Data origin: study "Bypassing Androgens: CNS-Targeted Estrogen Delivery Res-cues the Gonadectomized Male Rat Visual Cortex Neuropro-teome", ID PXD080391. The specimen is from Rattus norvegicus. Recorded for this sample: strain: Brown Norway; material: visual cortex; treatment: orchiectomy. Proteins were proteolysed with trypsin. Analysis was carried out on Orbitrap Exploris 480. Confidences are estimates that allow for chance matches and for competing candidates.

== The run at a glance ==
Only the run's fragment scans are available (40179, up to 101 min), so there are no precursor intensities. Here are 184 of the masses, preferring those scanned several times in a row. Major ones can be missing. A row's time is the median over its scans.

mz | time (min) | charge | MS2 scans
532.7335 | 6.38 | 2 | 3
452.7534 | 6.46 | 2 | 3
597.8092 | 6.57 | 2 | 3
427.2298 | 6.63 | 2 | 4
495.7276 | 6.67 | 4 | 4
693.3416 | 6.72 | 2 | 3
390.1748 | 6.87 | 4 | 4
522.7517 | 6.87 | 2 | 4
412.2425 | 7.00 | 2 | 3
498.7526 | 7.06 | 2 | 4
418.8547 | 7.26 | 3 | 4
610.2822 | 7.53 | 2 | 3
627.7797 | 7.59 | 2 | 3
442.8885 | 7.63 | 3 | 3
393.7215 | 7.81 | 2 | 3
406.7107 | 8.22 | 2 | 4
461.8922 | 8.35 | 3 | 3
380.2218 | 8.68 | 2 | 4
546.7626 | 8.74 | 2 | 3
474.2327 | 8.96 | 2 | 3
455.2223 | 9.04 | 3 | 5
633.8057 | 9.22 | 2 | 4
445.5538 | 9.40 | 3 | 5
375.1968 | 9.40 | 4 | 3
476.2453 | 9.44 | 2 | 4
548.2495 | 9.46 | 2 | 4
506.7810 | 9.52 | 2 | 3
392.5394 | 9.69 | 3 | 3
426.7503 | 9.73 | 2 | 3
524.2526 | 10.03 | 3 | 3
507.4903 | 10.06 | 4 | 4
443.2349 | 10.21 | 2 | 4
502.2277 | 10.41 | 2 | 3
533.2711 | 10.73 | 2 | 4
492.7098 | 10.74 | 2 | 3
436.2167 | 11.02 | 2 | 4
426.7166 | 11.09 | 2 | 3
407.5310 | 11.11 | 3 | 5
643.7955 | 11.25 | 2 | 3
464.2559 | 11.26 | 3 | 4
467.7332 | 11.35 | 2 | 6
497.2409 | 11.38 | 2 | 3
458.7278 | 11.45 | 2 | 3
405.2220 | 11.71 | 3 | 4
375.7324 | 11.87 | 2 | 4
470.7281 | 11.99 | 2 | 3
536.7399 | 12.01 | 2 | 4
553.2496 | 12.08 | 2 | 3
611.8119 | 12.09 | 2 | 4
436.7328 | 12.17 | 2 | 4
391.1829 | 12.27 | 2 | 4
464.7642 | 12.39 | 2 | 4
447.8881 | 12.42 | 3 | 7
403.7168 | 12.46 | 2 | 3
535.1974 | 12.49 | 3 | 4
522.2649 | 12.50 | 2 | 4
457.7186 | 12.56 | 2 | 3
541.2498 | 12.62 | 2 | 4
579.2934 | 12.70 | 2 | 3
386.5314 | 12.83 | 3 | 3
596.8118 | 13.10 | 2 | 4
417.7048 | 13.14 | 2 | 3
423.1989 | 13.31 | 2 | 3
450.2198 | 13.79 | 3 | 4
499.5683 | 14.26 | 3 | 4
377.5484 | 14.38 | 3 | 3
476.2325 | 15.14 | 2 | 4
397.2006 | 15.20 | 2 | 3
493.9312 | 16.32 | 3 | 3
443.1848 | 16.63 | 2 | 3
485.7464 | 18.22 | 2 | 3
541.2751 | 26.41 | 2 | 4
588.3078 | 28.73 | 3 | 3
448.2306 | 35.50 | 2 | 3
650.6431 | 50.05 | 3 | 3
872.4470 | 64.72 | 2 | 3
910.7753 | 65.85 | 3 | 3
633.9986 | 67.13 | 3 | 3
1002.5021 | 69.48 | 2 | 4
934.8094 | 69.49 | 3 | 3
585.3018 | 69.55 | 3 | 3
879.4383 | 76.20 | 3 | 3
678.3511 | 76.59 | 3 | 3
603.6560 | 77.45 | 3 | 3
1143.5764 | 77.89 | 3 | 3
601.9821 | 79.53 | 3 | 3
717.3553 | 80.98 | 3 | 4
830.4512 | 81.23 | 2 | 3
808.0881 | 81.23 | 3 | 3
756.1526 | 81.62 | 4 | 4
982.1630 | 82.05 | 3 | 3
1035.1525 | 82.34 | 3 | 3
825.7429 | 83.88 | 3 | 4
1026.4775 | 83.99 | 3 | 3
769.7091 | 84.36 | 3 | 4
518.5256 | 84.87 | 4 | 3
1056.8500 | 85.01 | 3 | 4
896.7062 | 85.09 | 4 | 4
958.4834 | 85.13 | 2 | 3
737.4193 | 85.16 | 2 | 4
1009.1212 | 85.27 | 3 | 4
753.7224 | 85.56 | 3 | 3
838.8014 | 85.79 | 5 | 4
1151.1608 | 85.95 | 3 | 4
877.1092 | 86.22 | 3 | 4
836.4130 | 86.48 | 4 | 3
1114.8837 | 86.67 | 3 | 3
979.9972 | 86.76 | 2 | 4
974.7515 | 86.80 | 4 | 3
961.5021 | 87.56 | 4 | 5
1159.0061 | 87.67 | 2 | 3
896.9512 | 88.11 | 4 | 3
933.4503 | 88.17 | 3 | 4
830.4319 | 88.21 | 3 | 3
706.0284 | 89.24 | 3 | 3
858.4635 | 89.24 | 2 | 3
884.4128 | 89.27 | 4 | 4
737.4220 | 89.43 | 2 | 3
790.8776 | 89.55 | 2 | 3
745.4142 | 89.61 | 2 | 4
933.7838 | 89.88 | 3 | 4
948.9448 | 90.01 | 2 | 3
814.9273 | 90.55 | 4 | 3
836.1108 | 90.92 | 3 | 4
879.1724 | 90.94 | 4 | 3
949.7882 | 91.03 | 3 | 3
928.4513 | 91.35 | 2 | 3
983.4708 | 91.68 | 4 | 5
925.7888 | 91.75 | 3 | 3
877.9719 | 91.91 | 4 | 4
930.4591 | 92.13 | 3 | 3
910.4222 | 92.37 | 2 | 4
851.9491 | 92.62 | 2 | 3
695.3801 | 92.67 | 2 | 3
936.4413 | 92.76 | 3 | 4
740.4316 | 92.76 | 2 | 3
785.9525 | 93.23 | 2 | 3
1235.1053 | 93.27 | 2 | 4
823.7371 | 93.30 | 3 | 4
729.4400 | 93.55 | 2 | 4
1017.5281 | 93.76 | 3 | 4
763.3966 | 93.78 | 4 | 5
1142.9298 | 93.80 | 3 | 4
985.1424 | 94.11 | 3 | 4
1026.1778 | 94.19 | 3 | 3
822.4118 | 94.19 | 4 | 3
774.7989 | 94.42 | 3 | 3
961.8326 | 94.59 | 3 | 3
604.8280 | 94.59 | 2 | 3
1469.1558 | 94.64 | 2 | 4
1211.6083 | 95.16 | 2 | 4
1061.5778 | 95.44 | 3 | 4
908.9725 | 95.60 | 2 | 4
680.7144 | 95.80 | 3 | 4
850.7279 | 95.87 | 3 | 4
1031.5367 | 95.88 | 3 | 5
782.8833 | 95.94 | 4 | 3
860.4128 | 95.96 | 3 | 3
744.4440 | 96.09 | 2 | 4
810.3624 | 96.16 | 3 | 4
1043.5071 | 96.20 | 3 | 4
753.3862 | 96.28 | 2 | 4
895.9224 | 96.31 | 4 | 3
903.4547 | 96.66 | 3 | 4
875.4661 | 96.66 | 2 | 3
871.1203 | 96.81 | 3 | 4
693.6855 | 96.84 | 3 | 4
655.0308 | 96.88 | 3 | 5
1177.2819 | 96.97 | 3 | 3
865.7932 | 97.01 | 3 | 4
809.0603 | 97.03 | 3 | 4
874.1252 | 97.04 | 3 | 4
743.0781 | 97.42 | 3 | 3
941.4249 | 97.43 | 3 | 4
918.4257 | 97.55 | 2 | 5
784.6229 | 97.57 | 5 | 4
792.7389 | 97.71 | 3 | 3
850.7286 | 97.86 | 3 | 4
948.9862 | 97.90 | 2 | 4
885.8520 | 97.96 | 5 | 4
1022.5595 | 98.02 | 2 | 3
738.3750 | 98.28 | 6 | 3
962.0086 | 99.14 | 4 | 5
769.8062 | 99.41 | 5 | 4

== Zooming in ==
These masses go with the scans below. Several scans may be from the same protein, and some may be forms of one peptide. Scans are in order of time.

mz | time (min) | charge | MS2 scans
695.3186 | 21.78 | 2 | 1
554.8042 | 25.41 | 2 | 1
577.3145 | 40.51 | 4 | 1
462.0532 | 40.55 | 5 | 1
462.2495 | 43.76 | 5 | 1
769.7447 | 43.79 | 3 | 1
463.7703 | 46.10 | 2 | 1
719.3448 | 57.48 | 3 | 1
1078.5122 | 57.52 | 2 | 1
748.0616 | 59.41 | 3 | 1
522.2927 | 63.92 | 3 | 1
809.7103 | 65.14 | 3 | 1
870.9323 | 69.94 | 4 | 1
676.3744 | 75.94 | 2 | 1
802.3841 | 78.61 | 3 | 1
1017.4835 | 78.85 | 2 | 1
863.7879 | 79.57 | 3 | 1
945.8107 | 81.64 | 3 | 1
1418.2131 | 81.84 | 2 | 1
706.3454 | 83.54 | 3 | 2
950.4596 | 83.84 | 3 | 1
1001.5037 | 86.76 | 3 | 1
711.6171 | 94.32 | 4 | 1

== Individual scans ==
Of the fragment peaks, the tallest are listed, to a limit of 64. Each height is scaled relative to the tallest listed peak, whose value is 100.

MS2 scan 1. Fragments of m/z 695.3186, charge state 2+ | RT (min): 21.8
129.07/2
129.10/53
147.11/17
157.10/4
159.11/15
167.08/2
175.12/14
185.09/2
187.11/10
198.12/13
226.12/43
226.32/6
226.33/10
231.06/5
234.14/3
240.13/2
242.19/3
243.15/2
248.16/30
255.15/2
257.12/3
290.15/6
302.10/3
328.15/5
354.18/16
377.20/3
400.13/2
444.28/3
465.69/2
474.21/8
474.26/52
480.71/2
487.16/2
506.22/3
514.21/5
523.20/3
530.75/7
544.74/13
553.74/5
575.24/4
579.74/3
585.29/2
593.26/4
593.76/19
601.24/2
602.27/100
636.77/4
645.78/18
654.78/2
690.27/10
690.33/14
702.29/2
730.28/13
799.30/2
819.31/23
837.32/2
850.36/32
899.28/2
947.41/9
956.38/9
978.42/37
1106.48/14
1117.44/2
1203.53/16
Sequence: VSPQQC(cam)SEPETK (almost certain, 99%)
Source protein: Rab-like protein 6 (Rabl6, A6JT87)
Fragment annotation: 147.11: y1; 248.16: y2; 377.20: y3; 474.26: y4; 690.33: y6; 850.36: y7; 978.42: y8; 1106.48: y9; 553.74: y9^2+; 1203.53: y10; 602.27: y10^2+; 645.78: y11^2+; 187.11: b2; 129.10: y1-H2O; 585.29: y5-H2O; 480.71: y8-H2O^2+; 544.74: y9-H2O^2+; 593.26: y10-H2O^2+; 593.76: y10-NH3^2+; 159.11: a2; 157.10: SP-CO internal; 167.08: SP-H2O internal; 185.09: SP internal; 198.12: PQ-CO internal; 226.12: PQ internal; 257.12: QQ internal; 328.15: PET internal; 354.18: PQQ internal; 514.21: PQQC(cam) internal; 601.24: PQQC(cam)S internal; 730.28: PQQC(cam)SE internal

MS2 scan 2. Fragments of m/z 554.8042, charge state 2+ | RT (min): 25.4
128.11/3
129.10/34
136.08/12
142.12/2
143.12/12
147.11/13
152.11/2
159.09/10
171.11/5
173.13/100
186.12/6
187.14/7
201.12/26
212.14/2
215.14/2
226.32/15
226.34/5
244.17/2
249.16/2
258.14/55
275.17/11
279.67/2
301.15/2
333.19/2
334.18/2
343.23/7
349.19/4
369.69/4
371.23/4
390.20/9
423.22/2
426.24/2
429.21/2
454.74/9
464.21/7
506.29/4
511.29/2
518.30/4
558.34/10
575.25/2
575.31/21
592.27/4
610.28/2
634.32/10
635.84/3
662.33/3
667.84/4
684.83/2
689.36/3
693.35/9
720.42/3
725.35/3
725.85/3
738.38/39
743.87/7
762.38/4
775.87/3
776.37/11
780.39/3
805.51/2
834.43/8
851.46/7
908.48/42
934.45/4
Sequence: SLGLYGKDQK (almost certain, 99%)
Source protein: Glutathione S-transferase P (Gstp1, P04906)
Fragment annotation: 147.11: y1; 275.17: y2; 390.20: y3; 518.30: y4; 575.31: y5; 738.38: y6; 369.69: y6^2+; 851.46: y7; 426.24: y7^2+; 908.48: y8; 454.74: y8^2+; 511.29: y9^2+; 201.12: b2; 258.14: b3; 371.23: b4; 834.43: b8; 129.10: y1-H2O; 173.13: a2; 343.23: a4; 143.12: LG-CO internal; 171.11: LG internal; 186.12: GK internal; 301.15: GKD internal; 334.18: GLY internal; 349.19: YGK internal; 429.21: GKDQ internal; 464.21: YGKD internal; 136.08: immonium Y

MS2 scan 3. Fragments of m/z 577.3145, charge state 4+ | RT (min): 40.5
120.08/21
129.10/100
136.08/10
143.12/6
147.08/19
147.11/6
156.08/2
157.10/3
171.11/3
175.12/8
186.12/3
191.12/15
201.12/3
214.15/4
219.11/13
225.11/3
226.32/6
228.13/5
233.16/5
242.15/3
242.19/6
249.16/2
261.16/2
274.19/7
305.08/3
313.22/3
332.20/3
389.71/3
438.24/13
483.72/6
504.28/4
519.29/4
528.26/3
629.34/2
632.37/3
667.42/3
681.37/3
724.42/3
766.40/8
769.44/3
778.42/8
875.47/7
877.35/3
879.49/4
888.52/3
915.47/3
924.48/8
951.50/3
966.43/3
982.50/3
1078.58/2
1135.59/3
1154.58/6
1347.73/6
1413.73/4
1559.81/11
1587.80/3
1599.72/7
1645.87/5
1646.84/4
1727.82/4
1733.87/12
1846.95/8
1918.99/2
Sequence: IKAFLSSPDHLNRPINGNGKQ (highly likely, 90%)
Source protein: Glutathione S-transferase P (Gstp1, P04906)
Fragment annotation: 147.08: y1; 332.20: y3; 1347.73: y12; 1559.81: y14; 1646.84: y15; 1733.87: y16; 1846.95: y17; 242.19: b2; 313.22: b3; 915.47: y17-NH3^2+; 120.08: immonium F

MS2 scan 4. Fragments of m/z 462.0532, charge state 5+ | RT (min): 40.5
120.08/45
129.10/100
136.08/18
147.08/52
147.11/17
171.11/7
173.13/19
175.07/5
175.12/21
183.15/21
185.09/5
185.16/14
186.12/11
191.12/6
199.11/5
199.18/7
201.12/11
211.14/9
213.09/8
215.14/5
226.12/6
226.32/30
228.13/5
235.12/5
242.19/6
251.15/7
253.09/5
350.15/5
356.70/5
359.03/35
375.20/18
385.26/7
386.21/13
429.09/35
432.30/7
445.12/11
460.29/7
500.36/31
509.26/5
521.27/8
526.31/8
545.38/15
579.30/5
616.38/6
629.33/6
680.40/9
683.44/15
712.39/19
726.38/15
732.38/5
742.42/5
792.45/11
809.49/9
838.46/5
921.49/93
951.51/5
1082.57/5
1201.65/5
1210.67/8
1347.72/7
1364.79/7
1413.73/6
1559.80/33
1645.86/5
The same neutral mass as scan 3, in a different charge state and at about the same time. The peaks in common include that scan's b2, y1, y12 and y14.
Sequence: IKAFLSSPDHLNRPINGNGKQ (highly likely, 90%)
Source protein: Glutathione S-transferase P (Gstp1, P04906)
Fragment annotation: 147.08: y1; 1210.67: y11; 1347.72: y12; 1559.80: y14; 242.19: b2; 460.29: b4; 432.30: a4; 120.08: immonium F

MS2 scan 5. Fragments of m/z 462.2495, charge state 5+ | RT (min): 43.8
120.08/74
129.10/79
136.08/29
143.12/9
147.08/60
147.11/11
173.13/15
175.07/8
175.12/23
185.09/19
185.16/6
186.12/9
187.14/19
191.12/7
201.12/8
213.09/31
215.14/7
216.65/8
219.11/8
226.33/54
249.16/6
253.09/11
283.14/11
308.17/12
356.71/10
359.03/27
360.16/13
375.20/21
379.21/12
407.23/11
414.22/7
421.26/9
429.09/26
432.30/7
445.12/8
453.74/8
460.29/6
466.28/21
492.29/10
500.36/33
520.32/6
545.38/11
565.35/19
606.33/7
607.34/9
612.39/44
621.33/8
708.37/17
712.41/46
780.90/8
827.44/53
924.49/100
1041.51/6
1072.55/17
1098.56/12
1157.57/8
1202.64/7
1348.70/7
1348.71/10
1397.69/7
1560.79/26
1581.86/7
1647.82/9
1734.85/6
Sequence: IKAFLSSPDHLN(deam)RPINGNGKQ (about even, 40%) or IKAFLSSPDHLNRPIN(deam)GNGKQ (less likely, 30%) or IKAFLSSPDHLNRPINGN(deam)GKQ (less likely, 25%)
Too few site-determining ions to place the modification firmly.
Source protein: Glutathione S-transferase P (Gstp1, P04906)
Fragment annotation (best match): 147.08: y1; 827.44: y8; 414.22: y8^2+; 1098.56: y10; 606.33: y11^2+; 1348.71: y12; 1560.79: y14; 780.90: y14^2+; 1647.82: y15; 1734.85: y16; 460.29: b4; 621.33: b17^3+; 1072.55: b20-NH3^2+; 432.30: a4; 120.08: immonium F

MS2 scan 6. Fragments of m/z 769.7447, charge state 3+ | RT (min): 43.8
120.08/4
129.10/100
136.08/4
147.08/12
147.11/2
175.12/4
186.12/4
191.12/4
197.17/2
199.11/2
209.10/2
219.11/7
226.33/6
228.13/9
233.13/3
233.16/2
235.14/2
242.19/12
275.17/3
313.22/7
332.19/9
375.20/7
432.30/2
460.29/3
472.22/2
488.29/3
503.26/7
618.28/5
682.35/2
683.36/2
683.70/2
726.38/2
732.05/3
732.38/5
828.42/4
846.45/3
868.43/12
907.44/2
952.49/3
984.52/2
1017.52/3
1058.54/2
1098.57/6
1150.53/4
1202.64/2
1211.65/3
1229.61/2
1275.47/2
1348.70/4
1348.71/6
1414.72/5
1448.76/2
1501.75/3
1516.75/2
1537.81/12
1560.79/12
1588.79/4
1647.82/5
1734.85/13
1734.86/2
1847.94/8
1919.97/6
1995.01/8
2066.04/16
Against scan 4, the neutral mass is about 0.98 Da heavier. The peaks in common include that scan's b2, b4 and y1. Moved by the same mass: that scan's y11 to 1211.65, y12 to 1348.71, y14 to 1560.79.
Sequence: IKAFLSSPDHLNRPIN(deam)GNGKQ (highly likely, 95%)
Source protein: Glutathione S-transferase P (Gstp1, P04906)
Fragment annotation: 147.08: y1; 275.17: y2; 332.19: y3; 503.26: y5; 618.28: y6; 828.42: y8; 984.52: y9; 1098.57: y10; 1211.65: y11; 1348.71: y12; 1560.79: y14; 1647.82: y15; 1734.85: y16; 1847.94: y17; 1995.01: y18; 2066.04: y19; 732.05: y20^3+; 242.19: b2; 313.22: b3; 460.29: b4; 432.30: a4; 120.08: immonium F; 732.38: y20^3+ M+1

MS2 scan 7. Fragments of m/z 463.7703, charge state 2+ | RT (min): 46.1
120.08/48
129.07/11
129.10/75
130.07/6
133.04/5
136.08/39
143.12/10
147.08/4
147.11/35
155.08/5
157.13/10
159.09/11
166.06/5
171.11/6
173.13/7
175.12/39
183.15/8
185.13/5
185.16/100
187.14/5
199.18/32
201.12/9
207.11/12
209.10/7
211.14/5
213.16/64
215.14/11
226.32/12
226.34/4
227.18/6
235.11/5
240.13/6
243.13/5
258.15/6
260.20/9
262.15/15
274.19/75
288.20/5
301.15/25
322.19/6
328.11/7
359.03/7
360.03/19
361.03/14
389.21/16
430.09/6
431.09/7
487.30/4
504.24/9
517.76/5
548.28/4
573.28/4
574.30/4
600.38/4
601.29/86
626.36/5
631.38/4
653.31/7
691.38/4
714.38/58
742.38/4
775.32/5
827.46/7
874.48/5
Sequence: VILPDDVR (almost certain, 99%)
Source protein: Rab-like protein 6 (Rabl6, A6JT87)
Fragment annotation: 175.12: y1; 274.19: y2; 389.21: y3; 504.24: y4; 601.29: y5; 301.15: y5^2+; 714.38: y6; 827.46: y7; 213.16: b2; 185.16: a2; 183.15: LP-CO internal; 199.18: IL-CO internal; 211.14: LP internal; 227.18: IL internal; 328.11: PDD internal

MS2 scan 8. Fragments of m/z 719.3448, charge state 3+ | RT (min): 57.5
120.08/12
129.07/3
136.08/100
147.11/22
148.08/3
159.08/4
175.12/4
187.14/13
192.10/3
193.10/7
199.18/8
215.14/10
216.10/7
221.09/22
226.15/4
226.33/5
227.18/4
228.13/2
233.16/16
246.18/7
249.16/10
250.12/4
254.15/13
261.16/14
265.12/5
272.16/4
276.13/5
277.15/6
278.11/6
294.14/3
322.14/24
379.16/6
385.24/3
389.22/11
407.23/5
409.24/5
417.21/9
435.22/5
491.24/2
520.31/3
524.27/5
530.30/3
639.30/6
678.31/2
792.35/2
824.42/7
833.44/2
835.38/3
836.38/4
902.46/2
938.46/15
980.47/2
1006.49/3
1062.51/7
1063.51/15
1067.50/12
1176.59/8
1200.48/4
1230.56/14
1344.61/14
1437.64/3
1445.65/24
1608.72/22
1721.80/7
Sequence: YGTLIYTNYENGKDDYVK (almost certain, 99%)
Source protein: Glutathione S-transferase P (Gstp1, P04906)
Fragment annotation: 147.11: y1; 246.18: y2; 409.24: y3; 524.27: y4; 639.30: y5; 824.42: y7; 938.46: y8; 1067.50: y9; 1230.56: y10; 1344.61: y11; 1445.65: y12; 1608.72: y13; 1721.80: y14; 221.09: b2; 322.14: b3; 435.22: b4; 417.21: b4-H2O; 530.30: b5-H2O; 193.10: a2; 294.14: a3; 407.23: a4; 159.08: GT internal; 187.14: TL-CO internal; 199.18: LI-CO internal; 215.14: TL internal; 216.10: TN internal; 227.18: LI internal; 249.16: IY-CO internal; 250.12: NY-CO internal; 254.15: GTL-H2O internal; 265.12: YT internal; 272.16: GTL internal; 277.15: IY internal; 278.11: NY internal; 379.16: YTN internal; 385.24: GTLI internal; 136.08: immonium Y

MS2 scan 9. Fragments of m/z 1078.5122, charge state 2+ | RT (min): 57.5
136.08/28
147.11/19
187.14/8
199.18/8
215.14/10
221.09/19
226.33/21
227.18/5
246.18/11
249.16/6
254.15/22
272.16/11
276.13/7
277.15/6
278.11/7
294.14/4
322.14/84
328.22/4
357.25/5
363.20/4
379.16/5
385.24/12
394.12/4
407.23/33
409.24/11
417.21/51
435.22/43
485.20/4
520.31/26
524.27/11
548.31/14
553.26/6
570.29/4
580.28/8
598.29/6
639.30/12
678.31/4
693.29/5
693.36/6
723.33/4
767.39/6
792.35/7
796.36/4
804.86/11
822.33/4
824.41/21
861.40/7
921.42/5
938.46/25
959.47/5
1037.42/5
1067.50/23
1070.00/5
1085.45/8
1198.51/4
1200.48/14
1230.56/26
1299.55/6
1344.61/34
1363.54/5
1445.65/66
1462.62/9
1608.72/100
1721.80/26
Same neutral mass as scan 8, at another charge and at about the same time. Recurring here: scan 8's y7, y8, y9, y10, y11, y12, y13 and y14.
Sequence: YGTLIYTNYENGKDDYVK (almost certain, 99%)
Source protein: Glutathione S-transferase P (Gstp1, P04906)
Fragment annotation: 147.11: y1; 246.18: y2; 409.24: y3; 524.27: y4; 639.30: y5; 767.39: y6; 824.41: y7; 938.46: y8; 1067.50: y9; 1230.56: y10; 1344.61: y11; 1445.65: y12; 723.33: y12^2+; 1608.72: y13; 804.86: y13^2+; 1721.80: y14; 861.40: y14^2+; 221.09: b2; 322.14: b3; 435.22: b4; 548.31: b5; 796.36: y13-NH3^2+; 959.47: y16-H2O^2+; 417.21: b4-H2O; 693.36: b6-H2O; 294.14: a3; 407.23: a4; 520.31: a5; 1070.00: precursor-NH3^2+; 187.14: TL-CO internal; 199.18: LI-CO internal; 215.14: TL internal; 227.18: LI internal; 249.16: IY-CO internal; 254.15: GTL-H2O internal; 272.16: GTL internal; 277.15: IY internal; 278.11: NY internal; 328.22: TLI internal; 379.16: YTN internal; 385.24: GTLI internal; 394.12: DDY internal; 136.08: immonium Y

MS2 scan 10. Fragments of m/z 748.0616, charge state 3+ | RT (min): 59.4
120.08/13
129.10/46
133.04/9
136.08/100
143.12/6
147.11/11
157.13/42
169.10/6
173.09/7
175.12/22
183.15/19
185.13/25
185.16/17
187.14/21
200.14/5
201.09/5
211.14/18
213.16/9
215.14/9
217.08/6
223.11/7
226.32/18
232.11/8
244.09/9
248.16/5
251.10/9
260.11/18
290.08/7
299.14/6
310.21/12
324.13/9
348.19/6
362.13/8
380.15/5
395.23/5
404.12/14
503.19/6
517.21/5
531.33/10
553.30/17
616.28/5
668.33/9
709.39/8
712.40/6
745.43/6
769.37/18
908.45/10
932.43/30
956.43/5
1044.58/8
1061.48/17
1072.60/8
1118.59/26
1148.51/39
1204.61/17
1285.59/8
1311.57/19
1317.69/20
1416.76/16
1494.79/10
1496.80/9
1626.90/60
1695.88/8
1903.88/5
Sequence: VC(cam)ENIPIVLC(cam)GNKVDIKDR (almost certain, 99%)
Source protein: GTP-binding nuclear protein Ran (Ran, P62828)
Fragment annotation: 175.12: y1; 531.33: y4; 745.43: y6; 1044.58: y9; 1204.61: y10; 1317.69: y11; 1416.76: y12; 1626.90: y14; 260.11: b2; 503.19: b4; 616.28: b5; 908.45: b8-NH3; 232.11: a2; 310.21: PIV internal; 404.12: C(cam)EN internal; 517.21: C(cam)ENI internal; 133.04: immonium C(cam)

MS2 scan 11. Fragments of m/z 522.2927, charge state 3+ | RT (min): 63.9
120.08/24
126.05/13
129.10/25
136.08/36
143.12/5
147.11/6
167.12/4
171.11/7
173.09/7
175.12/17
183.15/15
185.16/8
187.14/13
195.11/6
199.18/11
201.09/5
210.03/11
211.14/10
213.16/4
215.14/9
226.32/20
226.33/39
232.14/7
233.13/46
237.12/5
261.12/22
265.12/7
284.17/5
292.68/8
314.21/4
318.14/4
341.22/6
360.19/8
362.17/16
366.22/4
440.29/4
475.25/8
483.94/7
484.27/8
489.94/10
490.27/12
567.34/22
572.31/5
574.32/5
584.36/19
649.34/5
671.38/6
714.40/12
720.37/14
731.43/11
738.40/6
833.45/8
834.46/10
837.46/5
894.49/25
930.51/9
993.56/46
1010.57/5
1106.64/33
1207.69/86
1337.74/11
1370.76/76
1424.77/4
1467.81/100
Sequence: PPYTIVYFPVRGR (almost certain, 99%)
Source protein: Glutathione S-transferase P (Gstp1, P04906)
Fragment annotation: 175.12: y1; 232.14: y2; 584.36: y5; 292.68: y5^2+; 731.43: y6; 366.22: y6^2+; 894.49: y7; 993.56: y8; 1106.64: y9; 1207.69: y10; 1370.76: y11; 1467.81: y12; 489.94: y12^3+; 195.11: b2; 572.31: b5; 671.38: b6; 567.34: y5-NH3; 284.17: y5-NH3^2+; 714.40: y6-NH3; 167.12: a2; 185.16: IV-CO internal; 187.14: TI-CO internal; 213.16: IV internal; 215.14: TI internal; 233.13: PY-CO internal; 237.12: YT-CO internal; 261.12: PY internal; 265.12: YT internal; 314.21: TIV internal; 362.17: PYT internal; 475.25: PYTI internal; 574.32: PYTIV internal; 120.08: immonium F; 136.08: immonium Y; 490.27: y12^3+ M+1

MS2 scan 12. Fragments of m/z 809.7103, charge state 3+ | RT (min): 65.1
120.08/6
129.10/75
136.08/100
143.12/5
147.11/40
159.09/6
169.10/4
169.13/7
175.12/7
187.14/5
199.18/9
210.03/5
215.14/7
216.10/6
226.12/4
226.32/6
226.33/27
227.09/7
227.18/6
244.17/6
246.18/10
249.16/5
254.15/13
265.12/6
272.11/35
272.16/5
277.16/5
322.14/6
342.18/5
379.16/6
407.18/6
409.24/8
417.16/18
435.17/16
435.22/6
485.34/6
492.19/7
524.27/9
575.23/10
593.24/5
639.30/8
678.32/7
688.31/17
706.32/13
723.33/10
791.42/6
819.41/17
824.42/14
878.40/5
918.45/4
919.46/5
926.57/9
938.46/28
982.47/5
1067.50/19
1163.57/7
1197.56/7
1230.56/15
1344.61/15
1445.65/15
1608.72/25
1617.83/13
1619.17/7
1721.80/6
Relative to scan 8, the neutral mass is about 271.10 Da heavier. Recurring here: scan 8's y7, y8, y9, y10, y11, y12, y13 and y14. Shifted by that mass: that scan's b2 to 492.19 (b4 here), b3 to 593.24 (b5 here), b4 to 706.32 (b6 here).
Sequence: C(pyrocam)KYGTLIYTNYENGKDDYVK (more likely than not, 75%)
Source protein: Glutathione S-transferase P (Gstp1, P04906), if the peptide is right
Fragment annotation: 147.11: y1; 246.18: y2; 409.24: y3; 524.27: y4; 639.30: y5; 824.42: y7; 938.46: y8; 1067.50: y9; 1230.56: y10; 1344.61: y11; 1445.65: y12; 723.33: y12^2+; 1608.72: y13; 1721.80: y14; 272.11: b2; 435.17: b3; 492.19: b4; 593.24: b5; 706.32: b6; 819.41: b7; 982.47: b8; 1197.56: b10; 129.10: y1-H2O; 417.16: b3-H2O; 575.23: b5-H2O; 688.31: b6-H2O; 407.18: a3; 791.42: a7; 187.14: TL-CO internal; 199.18: LI-CO internal; 215.14: TL internal; 216.10: TN internal; 227.18: LI internal; 249.16: IY-CO internal; 254.15: GTL-H2O internal; 265.12: YT internal; 272.16: GTL internal; 277.16: IY internal; 322.14: YGT internal; 379.16: YTN internal; 435.22: YGTL internal; 136.08: immonium Y

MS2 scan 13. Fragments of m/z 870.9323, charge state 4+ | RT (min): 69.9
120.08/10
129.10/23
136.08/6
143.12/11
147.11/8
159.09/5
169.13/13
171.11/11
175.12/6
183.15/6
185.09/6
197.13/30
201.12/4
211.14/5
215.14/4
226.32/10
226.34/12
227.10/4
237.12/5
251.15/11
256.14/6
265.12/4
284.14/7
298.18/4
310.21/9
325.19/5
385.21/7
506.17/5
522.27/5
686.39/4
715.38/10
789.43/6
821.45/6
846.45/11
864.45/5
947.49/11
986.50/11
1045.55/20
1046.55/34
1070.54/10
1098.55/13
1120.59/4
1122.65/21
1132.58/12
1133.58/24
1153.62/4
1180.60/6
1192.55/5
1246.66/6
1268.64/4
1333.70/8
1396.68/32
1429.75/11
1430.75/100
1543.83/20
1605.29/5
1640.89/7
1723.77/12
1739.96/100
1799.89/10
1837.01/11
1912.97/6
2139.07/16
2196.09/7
Sequence: GITPWSDGLSTGLGPELSSTKPPTDGSQRPQEGK (highly likely, 90%)
Source protein: Rab-like protein 6 (Rabl6, A6JT87)
Fragment annotation: 147.11: y1; 986.50: y9; 1396.68: y13; 1799.89: y17; 1912.97: y18; 2139.07: y20; 2196.09: y21; 1098.55: y21^2+; 1605.29: y31^2+; 1070.54: y31^3+; 171.11: b2; 129.10: y1-H2O; 1268.64: y25-H2O^2+; 143.12: a2; 159.09: immonium W
Likely also present: VPLPSLSPTMQAGTIAR [z=2] - 175.12: y1; 197.13: b2; 310.21: b3; 1045.55: y10; 1132.58: y11; 1429.75: y14

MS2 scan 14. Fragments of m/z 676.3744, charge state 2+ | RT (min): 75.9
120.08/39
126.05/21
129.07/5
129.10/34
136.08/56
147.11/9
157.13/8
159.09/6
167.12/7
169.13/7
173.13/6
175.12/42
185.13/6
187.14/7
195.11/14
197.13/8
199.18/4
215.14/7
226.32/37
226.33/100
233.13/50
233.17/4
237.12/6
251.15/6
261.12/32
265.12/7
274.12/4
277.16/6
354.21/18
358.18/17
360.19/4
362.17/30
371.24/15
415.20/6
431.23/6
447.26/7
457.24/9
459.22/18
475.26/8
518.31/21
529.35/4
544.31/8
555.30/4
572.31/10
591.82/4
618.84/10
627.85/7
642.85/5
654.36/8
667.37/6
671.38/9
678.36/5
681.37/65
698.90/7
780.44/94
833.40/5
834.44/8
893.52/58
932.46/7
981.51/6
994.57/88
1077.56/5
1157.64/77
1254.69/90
Against scan 11, this peptide measures about 213.12 Da lighter. Recurring here: scan 11's b2, b5, b6 and y1. Moved by the same mass: that scan's y5 to 371.24 (y3 here), y6 to 518.31 (y4 here), y7 to 681.37 (y5 here), y8 to 780.44 (y6 here), y9 to 893.52 (y7 here).
Sequence: PPYTIVYFPVR (almost certain, 99%)
Source protein: Glutathione S-transferase P (Gstp1, P04906)
Fragment annotation: 175.12: y1; 371.24: y3; 518.31: y4; 681.37: y5; 780.44: y6; 893.52: y7; 447.26: y7^2+; 994.57: y8; 1157.64: y9; 1254.69: y10; 627.85: y10^2+; 195.11: b2; 358.18: b3; 459.22: b4; 572.31: b5; 671.38: b6; 834.44: b7; 981.51: b8; 354.21: y3-NH3; 618.84: y10-H2O^2+; 167.12: a2; 431.23: a4; 544.31: a5; 667.37: precursor-H2O^2+; 169.13: PV-CO internal; 187.14: TI-CO internal; 197.13: PV internal; 215.14: TI internal; 233.13: PY-CO internal; 237.12: YT-CO internal; 261.12: PY internal; 265.12: YT internal; 362.17: PYT internal; 475.26: PYTI internal; 120.08: immonium F; 136.08: immonium Y

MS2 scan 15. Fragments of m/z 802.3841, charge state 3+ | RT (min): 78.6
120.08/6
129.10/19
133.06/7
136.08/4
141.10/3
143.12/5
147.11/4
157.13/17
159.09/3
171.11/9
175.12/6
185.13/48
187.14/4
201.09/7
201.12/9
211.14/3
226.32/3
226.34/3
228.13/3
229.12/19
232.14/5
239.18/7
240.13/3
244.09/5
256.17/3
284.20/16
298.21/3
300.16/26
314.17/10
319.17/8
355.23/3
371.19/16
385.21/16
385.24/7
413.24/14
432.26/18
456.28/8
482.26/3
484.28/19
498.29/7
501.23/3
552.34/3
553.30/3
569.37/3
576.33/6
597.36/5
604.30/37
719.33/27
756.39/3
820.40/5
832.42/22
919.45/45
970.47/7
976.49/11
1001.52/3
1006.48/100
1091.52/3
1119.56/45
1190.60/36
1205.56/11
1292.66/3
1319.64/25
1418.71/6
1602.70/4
Sequence: DQKEAALVDMVNDGVEDLRC(cam)K (highly likely, 90%)
Source protein: Glutathione S-transferase P (Gstp1, P04906)
Fragment annotation: 147.11: y1; 576.33: y4; 820.40: y6; 976.49: y8; 1091.52: y9; 1205.56: y10; 244.09: b2; 501.23: b4; 756.39: b7; 129.10: y1-H2O
Likely also present: LAVEALSSLDGDLSGR [z=2] - 175.12: y1; 185.13: b2; 232.14: y2; 284.20: b3; 319.17: y3; 413.24: b4; 432.26: y4; 484.28: b5; 597.36: b6; 604.30: y6; 719.33: y7; 832.42: y8; 919.45: y9; 1006.48: y10; 1119.56: y11; 1190.60: y12; 1319.64: y13; 1418.71: y14

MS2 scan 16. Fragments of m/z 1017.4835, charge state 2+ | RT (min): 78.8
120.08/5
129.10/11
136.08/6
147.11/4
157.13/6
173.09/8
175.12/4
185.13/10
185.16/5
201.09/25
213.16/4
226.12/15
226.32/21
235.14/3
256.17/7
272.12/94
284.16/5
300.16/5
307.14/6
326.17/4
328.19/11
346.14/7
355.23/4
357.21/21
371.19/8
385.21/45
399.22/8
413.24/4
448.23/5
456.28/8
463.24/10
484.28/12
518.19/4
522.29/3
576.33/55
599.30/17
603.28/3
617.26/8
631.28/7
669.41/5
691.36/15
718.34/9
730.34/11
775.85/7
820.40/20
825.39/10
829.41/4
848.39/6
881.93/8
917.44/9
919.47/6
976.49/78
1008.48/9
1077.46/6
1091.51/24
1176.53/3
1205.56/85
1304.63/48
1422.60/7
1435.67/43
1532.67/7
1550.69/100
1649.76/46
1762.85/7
Relative to scan 15, the neutral mass is about 371.18 Da lighter. Shared peaks include scan 15's y1, y4, y6, y8, y9 and y10. Moved by the same mass: scan 15's b7 to 385.21 (b4 here).
Sequence: EAALVDMVNDGVEDLRC(cam)K (almost certain, 98%)
Source protein: Glutathione S-transferase P (Gstp1, P04906)
Fragment annotation: 147.11: y1; 307.14: y2; 463.24: y3; 576.33: y4; 691.36: y5; 820.40: y6; 919.47: y7; 976.49: y8; 1091.51: y9; 1205.56: y10; 603.28: y10^2+; 1304.63: y11; 1435.67: y12; 718.34: y12^2+; 1550.69: y13; 775.85: y13^2+; 1649.76: y14; 825.39: y14^2+; 1762.85: y15; 881.93: y15^2+; 917.44: y16^2+; 201.09: b2; 272.12: b3; 385.21: b4; 484.28: b5; 599.30: b6; 730.34: b7; 829.41: b8; 129.10: y1-H2O; 1532.67: y13-H2O; 173.09: a2; 357.21: a4; 456.28: a5; 1008.48: precursor-H2O^2+; 157.13: AL-CO internal; 185.13: AL internal; 185.16: LV-CO internal; 213.16: LV internal; 256.17: AAL internal; 328.19: LVD internal; 346.14: VDM internal; 355.23: AALV internal; 399.22: ALVD internal

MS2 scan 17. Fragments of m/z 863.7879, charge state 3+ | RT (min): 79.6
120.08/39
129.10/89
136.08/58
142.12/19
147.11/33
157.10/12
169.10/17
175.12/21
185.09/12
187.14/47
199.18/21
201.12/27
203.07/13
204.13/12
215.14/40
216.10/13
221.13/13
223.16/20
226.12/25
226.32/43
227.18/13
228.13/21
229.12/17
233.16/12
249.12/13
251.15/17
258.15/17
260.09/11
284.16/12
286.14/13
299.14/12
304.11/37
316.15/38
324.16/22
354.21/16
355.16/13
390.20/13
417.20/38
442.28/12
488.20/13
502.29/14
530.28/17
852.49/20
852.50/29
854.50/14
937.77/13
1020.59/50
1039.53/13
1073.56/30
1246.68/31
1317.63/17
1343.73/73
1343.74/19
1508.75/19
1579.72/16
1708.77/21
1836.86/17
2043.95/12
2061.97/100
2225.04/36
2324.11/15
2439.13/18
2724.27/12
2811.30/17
Sequence: LFGTSPAAEATISPPEPAPALEAPVR (about even, 60%)
Source protein: Rab-like protein 6 (Rabl6, A6JT87), if the peptide is right
Fragment annotation: 175.12: y1; 442.28: y4; 852.49: y8; 1020.59: y10; 1246.68: y12; 1343.73: y13; 354.21: y3-NH3; 233.16: a2; 120.08: immonium F

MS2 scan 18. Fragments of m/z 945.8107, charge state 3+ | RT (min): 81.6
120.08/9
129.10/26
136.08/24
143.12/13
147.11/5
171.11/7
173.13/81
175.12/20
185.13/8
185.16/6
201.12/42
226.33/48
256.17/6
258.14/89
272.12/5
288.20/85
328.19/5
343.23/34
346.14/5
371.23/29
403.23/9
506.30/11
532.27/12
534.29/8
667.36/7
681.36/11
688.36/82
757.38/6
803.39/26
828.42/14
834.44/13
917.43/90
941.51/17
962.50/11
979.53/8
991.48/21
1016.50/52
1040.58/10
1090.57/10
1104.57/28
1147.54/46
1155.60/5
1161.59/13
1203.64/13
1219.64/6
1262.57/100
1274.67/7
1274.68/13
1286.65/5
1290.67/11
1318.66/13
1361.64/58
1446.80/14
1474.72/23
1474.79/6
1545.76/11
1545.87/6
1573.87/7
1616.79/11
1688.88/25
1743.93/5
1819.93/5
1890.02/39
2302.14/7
Relative to scan 2, the neutral mass is about 1726.82 Da heavier. Recurring here: scan 2's b2, b3, b4 and b8. Shifted by that mass: scan 2's y5 to 2302.14 (y21 here).
Sequence: SLGLYGKDQKEAALVDMVNDGVEDLR (almost certain, 99%)
Source protein: Glutathione S-transferase P (Gstp1, P04906)
Fragment annotation: 175.12: y1; 288.20: y2; 403.23: y3; 532.27: y4; 688.36: y6; 803.39: y7; 917.43: y8; 1016.50: y9; 1147.54: y10; 1262.57: y11; 1361.64: y12; 1474.72: y13; 1545.76: y14; 1616.79: y15; 2302.14: y21; 201.12: b2; 258.14: b3; 371.23: b4; 534.29: b5; 834.44: b8; 962.50: b9; 1219.64: b11; 1290.67: b12; 681.36: b13^2+; 1474.79: b14; 1573.87: b15; 1688.88: b16; 1819.93: b17; 173.13: a2; 343.23: a4; 506.30: a5; 1446.80: a14; 1545.87: a15; 143.12: LG-CO internal; 171.11: LG internal; 185.13: AL internal; 256.17: AAL internal; 272.12: EAA internal; 328.19: LVD internal; 346.14: VDM internal; 136.08: immonium Y

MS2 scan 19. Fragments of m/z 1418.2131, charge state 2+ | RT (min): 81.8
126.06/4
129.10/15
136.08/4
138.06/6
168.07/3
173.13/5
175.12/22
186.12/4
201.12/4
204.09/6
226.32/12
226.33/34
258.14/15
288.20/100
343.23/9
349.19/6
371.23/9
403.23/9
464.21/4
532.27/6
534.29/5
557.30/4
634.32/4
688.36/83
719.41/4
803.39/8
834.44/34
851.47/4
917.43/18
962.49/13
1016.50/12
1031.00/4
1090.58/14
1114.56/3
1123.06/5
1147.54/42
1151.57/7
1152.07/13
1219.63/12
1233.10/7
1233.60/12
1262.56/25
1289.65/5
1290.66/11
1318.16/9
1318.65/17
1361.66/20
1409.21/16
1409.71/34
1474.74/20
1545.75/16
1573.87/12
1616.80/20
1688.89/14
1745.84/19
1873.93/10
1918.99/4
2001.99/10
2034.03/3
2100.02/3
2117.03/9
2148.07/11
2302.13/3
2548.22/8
Same neutral mass as scan 18, in a different charge state and at about the same time. Recurring here: that scan's y8, y9, y10, y11, y13, y14, y15 and y21.
Sequence: SLGLYGKDQKEAALVDMVNDGVEDLR (almost certain, 99%)
Source protein: Glutathione S-transferase P (Gstp1, P04906)
Fragment annotation: 175.12: y1; 288.20: y2; 403.23: y3; 532.27: y4; 688.36: y6; 803.39: y7; 917.43: y8; 1016.50: y9; 1147.54: y10; 1262.56: y11; 1474.74: y13; 1545.75: y14; 1616.80: y15; 1745.84: y16; 1873.93: y17; 2001.99: y18; 2117.03: y19; 1123.06: y20^2+; 2302.13: y21; 1151.57: y21^2+; 1233.10: y22^2+; 1289.65: y23^2+; 1318.16: y24^2+; 201.12: b2; 258.14: b3; 371.23: b4; 534.29: b5; 719.41: b7; 834.44: b8; 962.49: b9; 1090.58: b10; 1219.63: b11; 1290.66: b12; 1573.87: b15; 1688.89: b16; 1918.99: b18; 2148.07: b20; 2548.22: b24; 1114.56: y20-NH3^2+; 173.13: a2; 343.23: a4; 1409.21: precursor-H2O^2+; 1409.71: precursor-NH3^2+; 186.12: GK internal; 349.19: YGK internal; 464.21: YGKD internal; 136.08: immonium Y; 1152.07: y21^2+ M+1; 1233.60: y22^2+ M+1; 1318.65: y24^2+ M+1

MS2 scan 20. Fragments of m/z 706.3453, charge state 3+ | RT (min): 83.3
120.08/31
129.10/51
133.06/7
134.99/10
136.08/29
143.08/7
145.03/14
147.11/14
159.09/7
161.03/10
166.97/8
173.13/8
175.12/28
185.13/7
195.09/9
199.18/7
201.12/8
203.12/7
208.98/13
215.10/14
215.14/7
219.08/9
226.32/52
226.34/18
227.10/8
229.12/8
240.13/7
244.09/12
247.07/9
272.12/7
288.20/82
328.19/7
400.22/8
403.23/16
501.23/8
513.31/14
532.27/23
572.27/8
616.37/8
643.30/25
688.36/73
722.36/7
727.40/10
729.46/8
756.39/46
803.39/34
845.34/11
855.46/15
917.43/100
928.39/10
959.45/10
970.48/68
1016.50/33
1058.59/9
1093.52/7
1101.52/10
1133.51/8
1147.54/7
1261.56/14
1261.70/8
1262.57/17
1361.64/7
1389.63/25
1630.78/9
Compared with scan 15, this peptide measures about 288.12 Da lighter. The peaks in common include that scan's b2, b4 and b7. Moved by the same mass: scan 15's y6 to 532.27 (y4 here), y8 to 688.36 (y6 here), y9 to 803.39 (y7 here), y10 to 917.43 (y8 here).
Sequence: DQKEAALVDMVNDGVEDLR (almost certain, 99%)
Source protein: Glutathione S-transferase P (Gstp1, P04906)
Fragment annotation: 175.12: y1; 288.20: y2; 403.23: y3; 532.27: y4; 688.36: y6; 803.39: y7; 917.43: y8; 1016.50: y9; 1147.54: y10; 1262.57: y11; 1361.64: y12; 244.09: b2; 501.23: b4; 572.27: b5; 643.30: b6; 756.39: b7; 855.46: b8; 970.48: b9; 1101.52: b10; 143.08: AA internal; 185.13: AL internal; 201.12: VE-CO internal; 215.10: VD internal; 219.08: DM-CO internal; 229.12: VE internal; 247.07: DM internal; 272.12: EAA internal; 328.19: LVD internal; 400.22: KEAA internal

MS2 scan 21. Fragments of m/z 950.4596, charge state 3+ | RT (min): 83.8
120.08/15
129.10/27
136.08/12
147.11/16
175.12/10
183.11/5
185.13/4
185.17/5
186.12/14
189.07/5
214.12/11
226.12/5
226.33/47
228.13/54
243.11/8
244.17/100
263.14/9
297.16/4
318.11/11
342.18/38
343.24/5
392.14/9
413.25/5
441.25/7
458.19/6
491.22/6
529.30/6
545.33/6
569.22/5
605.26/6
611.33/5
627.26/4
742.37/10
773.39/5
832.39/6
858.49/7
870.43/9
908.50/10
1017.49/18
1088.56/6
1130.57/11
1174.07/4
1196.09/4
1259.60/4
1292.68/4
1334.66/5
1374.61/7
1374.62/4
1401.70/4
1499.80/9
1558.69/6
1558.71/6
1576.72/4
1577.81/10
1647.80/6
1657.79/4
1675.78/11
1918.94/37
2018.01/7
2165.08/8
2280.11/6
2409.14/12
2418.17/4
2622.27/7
Sequence: VQNVEDFVPEDGLDRSFLEDTTVPK (highly likely, 90%)
Source protein: Rab-like protein 6 (Rabl6, A6JT87)
Fragment annotation: 147.11: y1; 244.17: y2; 343.24: y3; 545.33: y5; 1292.68: y11; 1577.81: y14; 1918.94: y17; 2018.01: y18; 2165.08: y19; 2280.11: y20; 2409.14: y21; 2622.27: y23; 228.13: b2; 342.18: b3; 441.25: b4; 129.10: y1-H2O; 413.25: a4; 186.12: NV-CO internal; 214.12: NV internal; 243.11: QN internal; 392.14: EDF internal; 458.19: NVED internal; 491.22: VEDF internal; 627.26: PEDGLD internal; 120.08: immonium F

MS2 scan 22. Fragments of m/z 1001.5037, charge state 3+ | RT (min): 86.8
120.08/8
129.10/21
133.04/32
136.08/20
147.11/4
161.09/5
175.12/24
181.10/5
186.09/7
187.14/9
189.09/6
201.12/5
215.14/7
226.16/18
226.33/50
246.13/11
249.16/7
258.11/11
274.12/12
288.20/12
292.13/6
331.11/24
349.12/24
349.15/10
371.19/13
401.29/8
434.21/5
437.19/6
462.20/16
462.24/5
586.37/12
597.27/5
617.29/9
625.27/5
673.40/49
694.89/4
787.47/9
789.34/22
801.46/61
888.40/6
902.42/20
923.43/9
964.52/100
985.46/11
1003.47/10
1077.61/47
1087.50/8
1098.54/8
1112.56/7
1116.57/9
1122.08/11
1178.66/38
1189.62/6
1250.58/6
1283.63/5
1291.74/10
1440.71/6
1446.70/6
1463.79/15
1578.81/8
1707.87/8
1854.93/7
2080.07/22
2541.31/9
Sequence: STC(cam)LYGQLPKFEDGDLTLYQSNAILR (almost certain, 99%)
Source protein: Glutathione S-transferase P (Gstp1, P04906)
Fragment annotation: 175.12: y1; 288.20: y2; 401.29: y3; 586.37: y5; 673.40: y6; 801.46: y7; 964.52: y8; 1077.61: y9; 1178.66: y10; 1291.74: y11; 1463.79: y13; 1578.81: y14; 1707.87: y15; 1854.93: y16; 2080.07: y18; 1189.62: y21^2+; 2541.31: y22; 189.09: b2; 349.12: b3; 462.20: b4; 625.27: b5; 923.43: b8; 331.11: b3-H2O; 161.09: a2; 434.21: a4; 597.27: a5; 186.09: GQ internal; 187.14: LT-CO internal; 215.14: LT internal; 226.16: PK internal; 246.13: C(cam)L-CO internal; 274.12: C(cam)L internal; 292.13: YQ internal; 349.15: YGQ internal; 437.19: C(cam)LY internal; 462.24: LYGQ internal; 617.29: PKFED internal; 120.08: immonium F; 133.04: immonium C(cam); 136.08: immonium Y

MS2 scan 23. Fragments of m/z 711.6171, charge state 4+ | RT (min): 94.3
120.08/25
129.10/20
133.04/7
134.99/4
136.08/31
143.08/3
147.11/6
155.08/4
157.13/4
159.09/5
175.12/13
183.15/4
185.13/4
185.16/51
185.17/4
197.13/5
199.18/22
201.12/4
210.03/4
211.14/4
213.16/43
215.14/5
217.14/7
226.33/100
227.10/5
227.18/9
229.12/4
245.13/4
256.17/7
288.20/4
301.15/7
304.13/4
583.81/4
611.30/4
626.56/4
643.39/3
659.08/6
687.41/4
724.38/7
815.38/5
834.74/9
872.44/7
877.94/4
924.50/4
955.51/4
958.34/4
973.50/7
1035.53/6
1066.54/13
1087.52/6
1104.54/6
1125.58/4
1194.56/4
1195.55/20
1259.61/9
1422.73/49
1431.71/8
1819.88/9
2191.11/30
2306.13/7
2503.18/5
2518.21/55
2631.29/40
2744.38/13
Against scan 7, this peptide measures about 1916.91 Da heavier. Shared peaks include that scan's b2 and y1. Moved by the same mass, divided by the ion's charge: scan 7's y2 to 2191.11 (y18 here), y3 to 2306.13 (y19 here), y5 to 2518.21 (y21 here), y5^2+ to 1259.61 (y21^2+ here), y6 to 2631.29 (y22 here).
Sequence: VILPDDVRDFIEHLDRPPGSSYFR (highly likely, 90%)
Source protein: Rab-like protein 6 (Rabl6, A6JT87)
Fragment annotation: 175.12: y1; 1066.54: y9; 1431.71: y12; 2191.11: y18; 2306.13: y19; 2518.21: y21; 1259.61: y21^2+; 2631.29: y22; 2744.38: y23; 213.16: b2; 185.16: a2; 155.08: PG internal; 183.15: LP-CO internal; 199.18: IL-CO internal; 201.12: LD-CO internal; 211.14: LP internal; 227.18: IL internal; 229.12: LD internal; 120.08: immonium F; 136.08: immonium Y
Likely also present: MLLDPMGGIVMTNDGNAILR [z=3] - 245.13: b2; 288.20: y2; 643.39: y6; 815.38: b8; 973.50: y9; 1104.54: y10

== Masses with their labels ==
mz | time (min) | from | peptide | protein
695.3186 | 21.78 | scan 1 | VSPQQC(cam)SEPETK | Rabl6
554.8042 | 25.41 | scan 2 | SLGLYGKDQK | Gstp1
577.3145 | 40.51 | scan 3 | IKAFLSSPDHLNRPINGNGKQ | Gstp1
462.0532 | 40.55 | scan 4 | IKAFLSSPDHLNRPINGNGKQ | Gstp1
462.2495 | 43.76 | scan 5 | IKAFLSSPDHLN(deam)RPINGNGKQ (site uncertain) | Gstp1
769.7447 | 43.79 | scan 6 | IKAFLSSPDHLNRPIN(deam)GNGKQ | Gstp1
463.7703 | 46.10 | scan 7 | VILPDDVR | Rabl6
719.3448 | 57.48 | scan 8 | YGTLIYTNYENGKDDYVK | Gstp1
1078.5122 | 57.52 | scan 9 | YGTLIYTNYENGKDDYVK | Gstp1
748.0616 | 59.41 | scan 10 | VC(cam)ENIPIVLC(cam)GNKVDIKDR | Ran
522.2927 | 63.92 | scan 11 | PPYTIVYFPVRGR | Gstp1
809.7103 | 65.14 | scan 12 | C(pyrocam)KYGTLIYTNYENGKDDYVK (uncertain) | Gstp1, if the peptide is right
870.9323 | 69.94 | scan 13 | GITPWSDGLSTGLGPELSSTKPPTDGSQRPQEGK | Rabl6
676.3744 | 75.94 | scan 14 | PPYTIVYFPVR | Gstp1
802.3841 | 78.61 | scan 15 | DQKEAALVDMVNDGVEDLRC(cam)K | Gstp1
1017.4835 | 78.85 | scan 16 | EAALVDMVNDGVEDLRC(cam)K | Gstp1
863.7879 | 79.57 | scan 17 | LFGTSPAAEATISPPEPAPALEAPVR (uncertain) | Rabl6, if the peptide is right
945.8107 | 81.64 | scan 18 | SLGLYGKDQKEAALVDMVNDGVEDLR | Gstp1
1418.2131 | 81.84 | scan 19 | SLGLYGKDQKEAALVDMVNDGVEDLR | Gstp1
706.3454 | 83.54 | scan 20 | DQKEAALVDMVNDGVEDLR | Gstp1
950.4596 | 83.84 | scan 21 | VQNVEDFVPEDGLDRSFLEDTTVPK | Rabl6
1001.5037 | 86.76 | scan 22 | STC(cam)LYGQLPKFEDGDLTLYQSNAILR | Gstp1
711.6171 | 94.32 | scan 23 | VILPDDVRDFIEHLDRPPGSSYFR | Rabl6

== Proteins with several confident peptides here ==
- Scans 1, 7, 13, 21 and 23: 5 peptides of Rab-like protein 6 (Rabl6, A6JT87). These scans cover residues 185-208, 391-415, 488-499 and 517-550 of its 731 residues. Scan 17 may belong here too.
- Scans 2, 3, 4, 5, 6, 8, 9, 11, 14, 15, 16, 18, 19, 20 and 22: 10 peptides of Glutathione S-transferase P (Gstp1, P04906). These scans cover residues 2-14, 46-71, 76-121 and 190-210 of its 210 residues. Scan 12 may belong here too.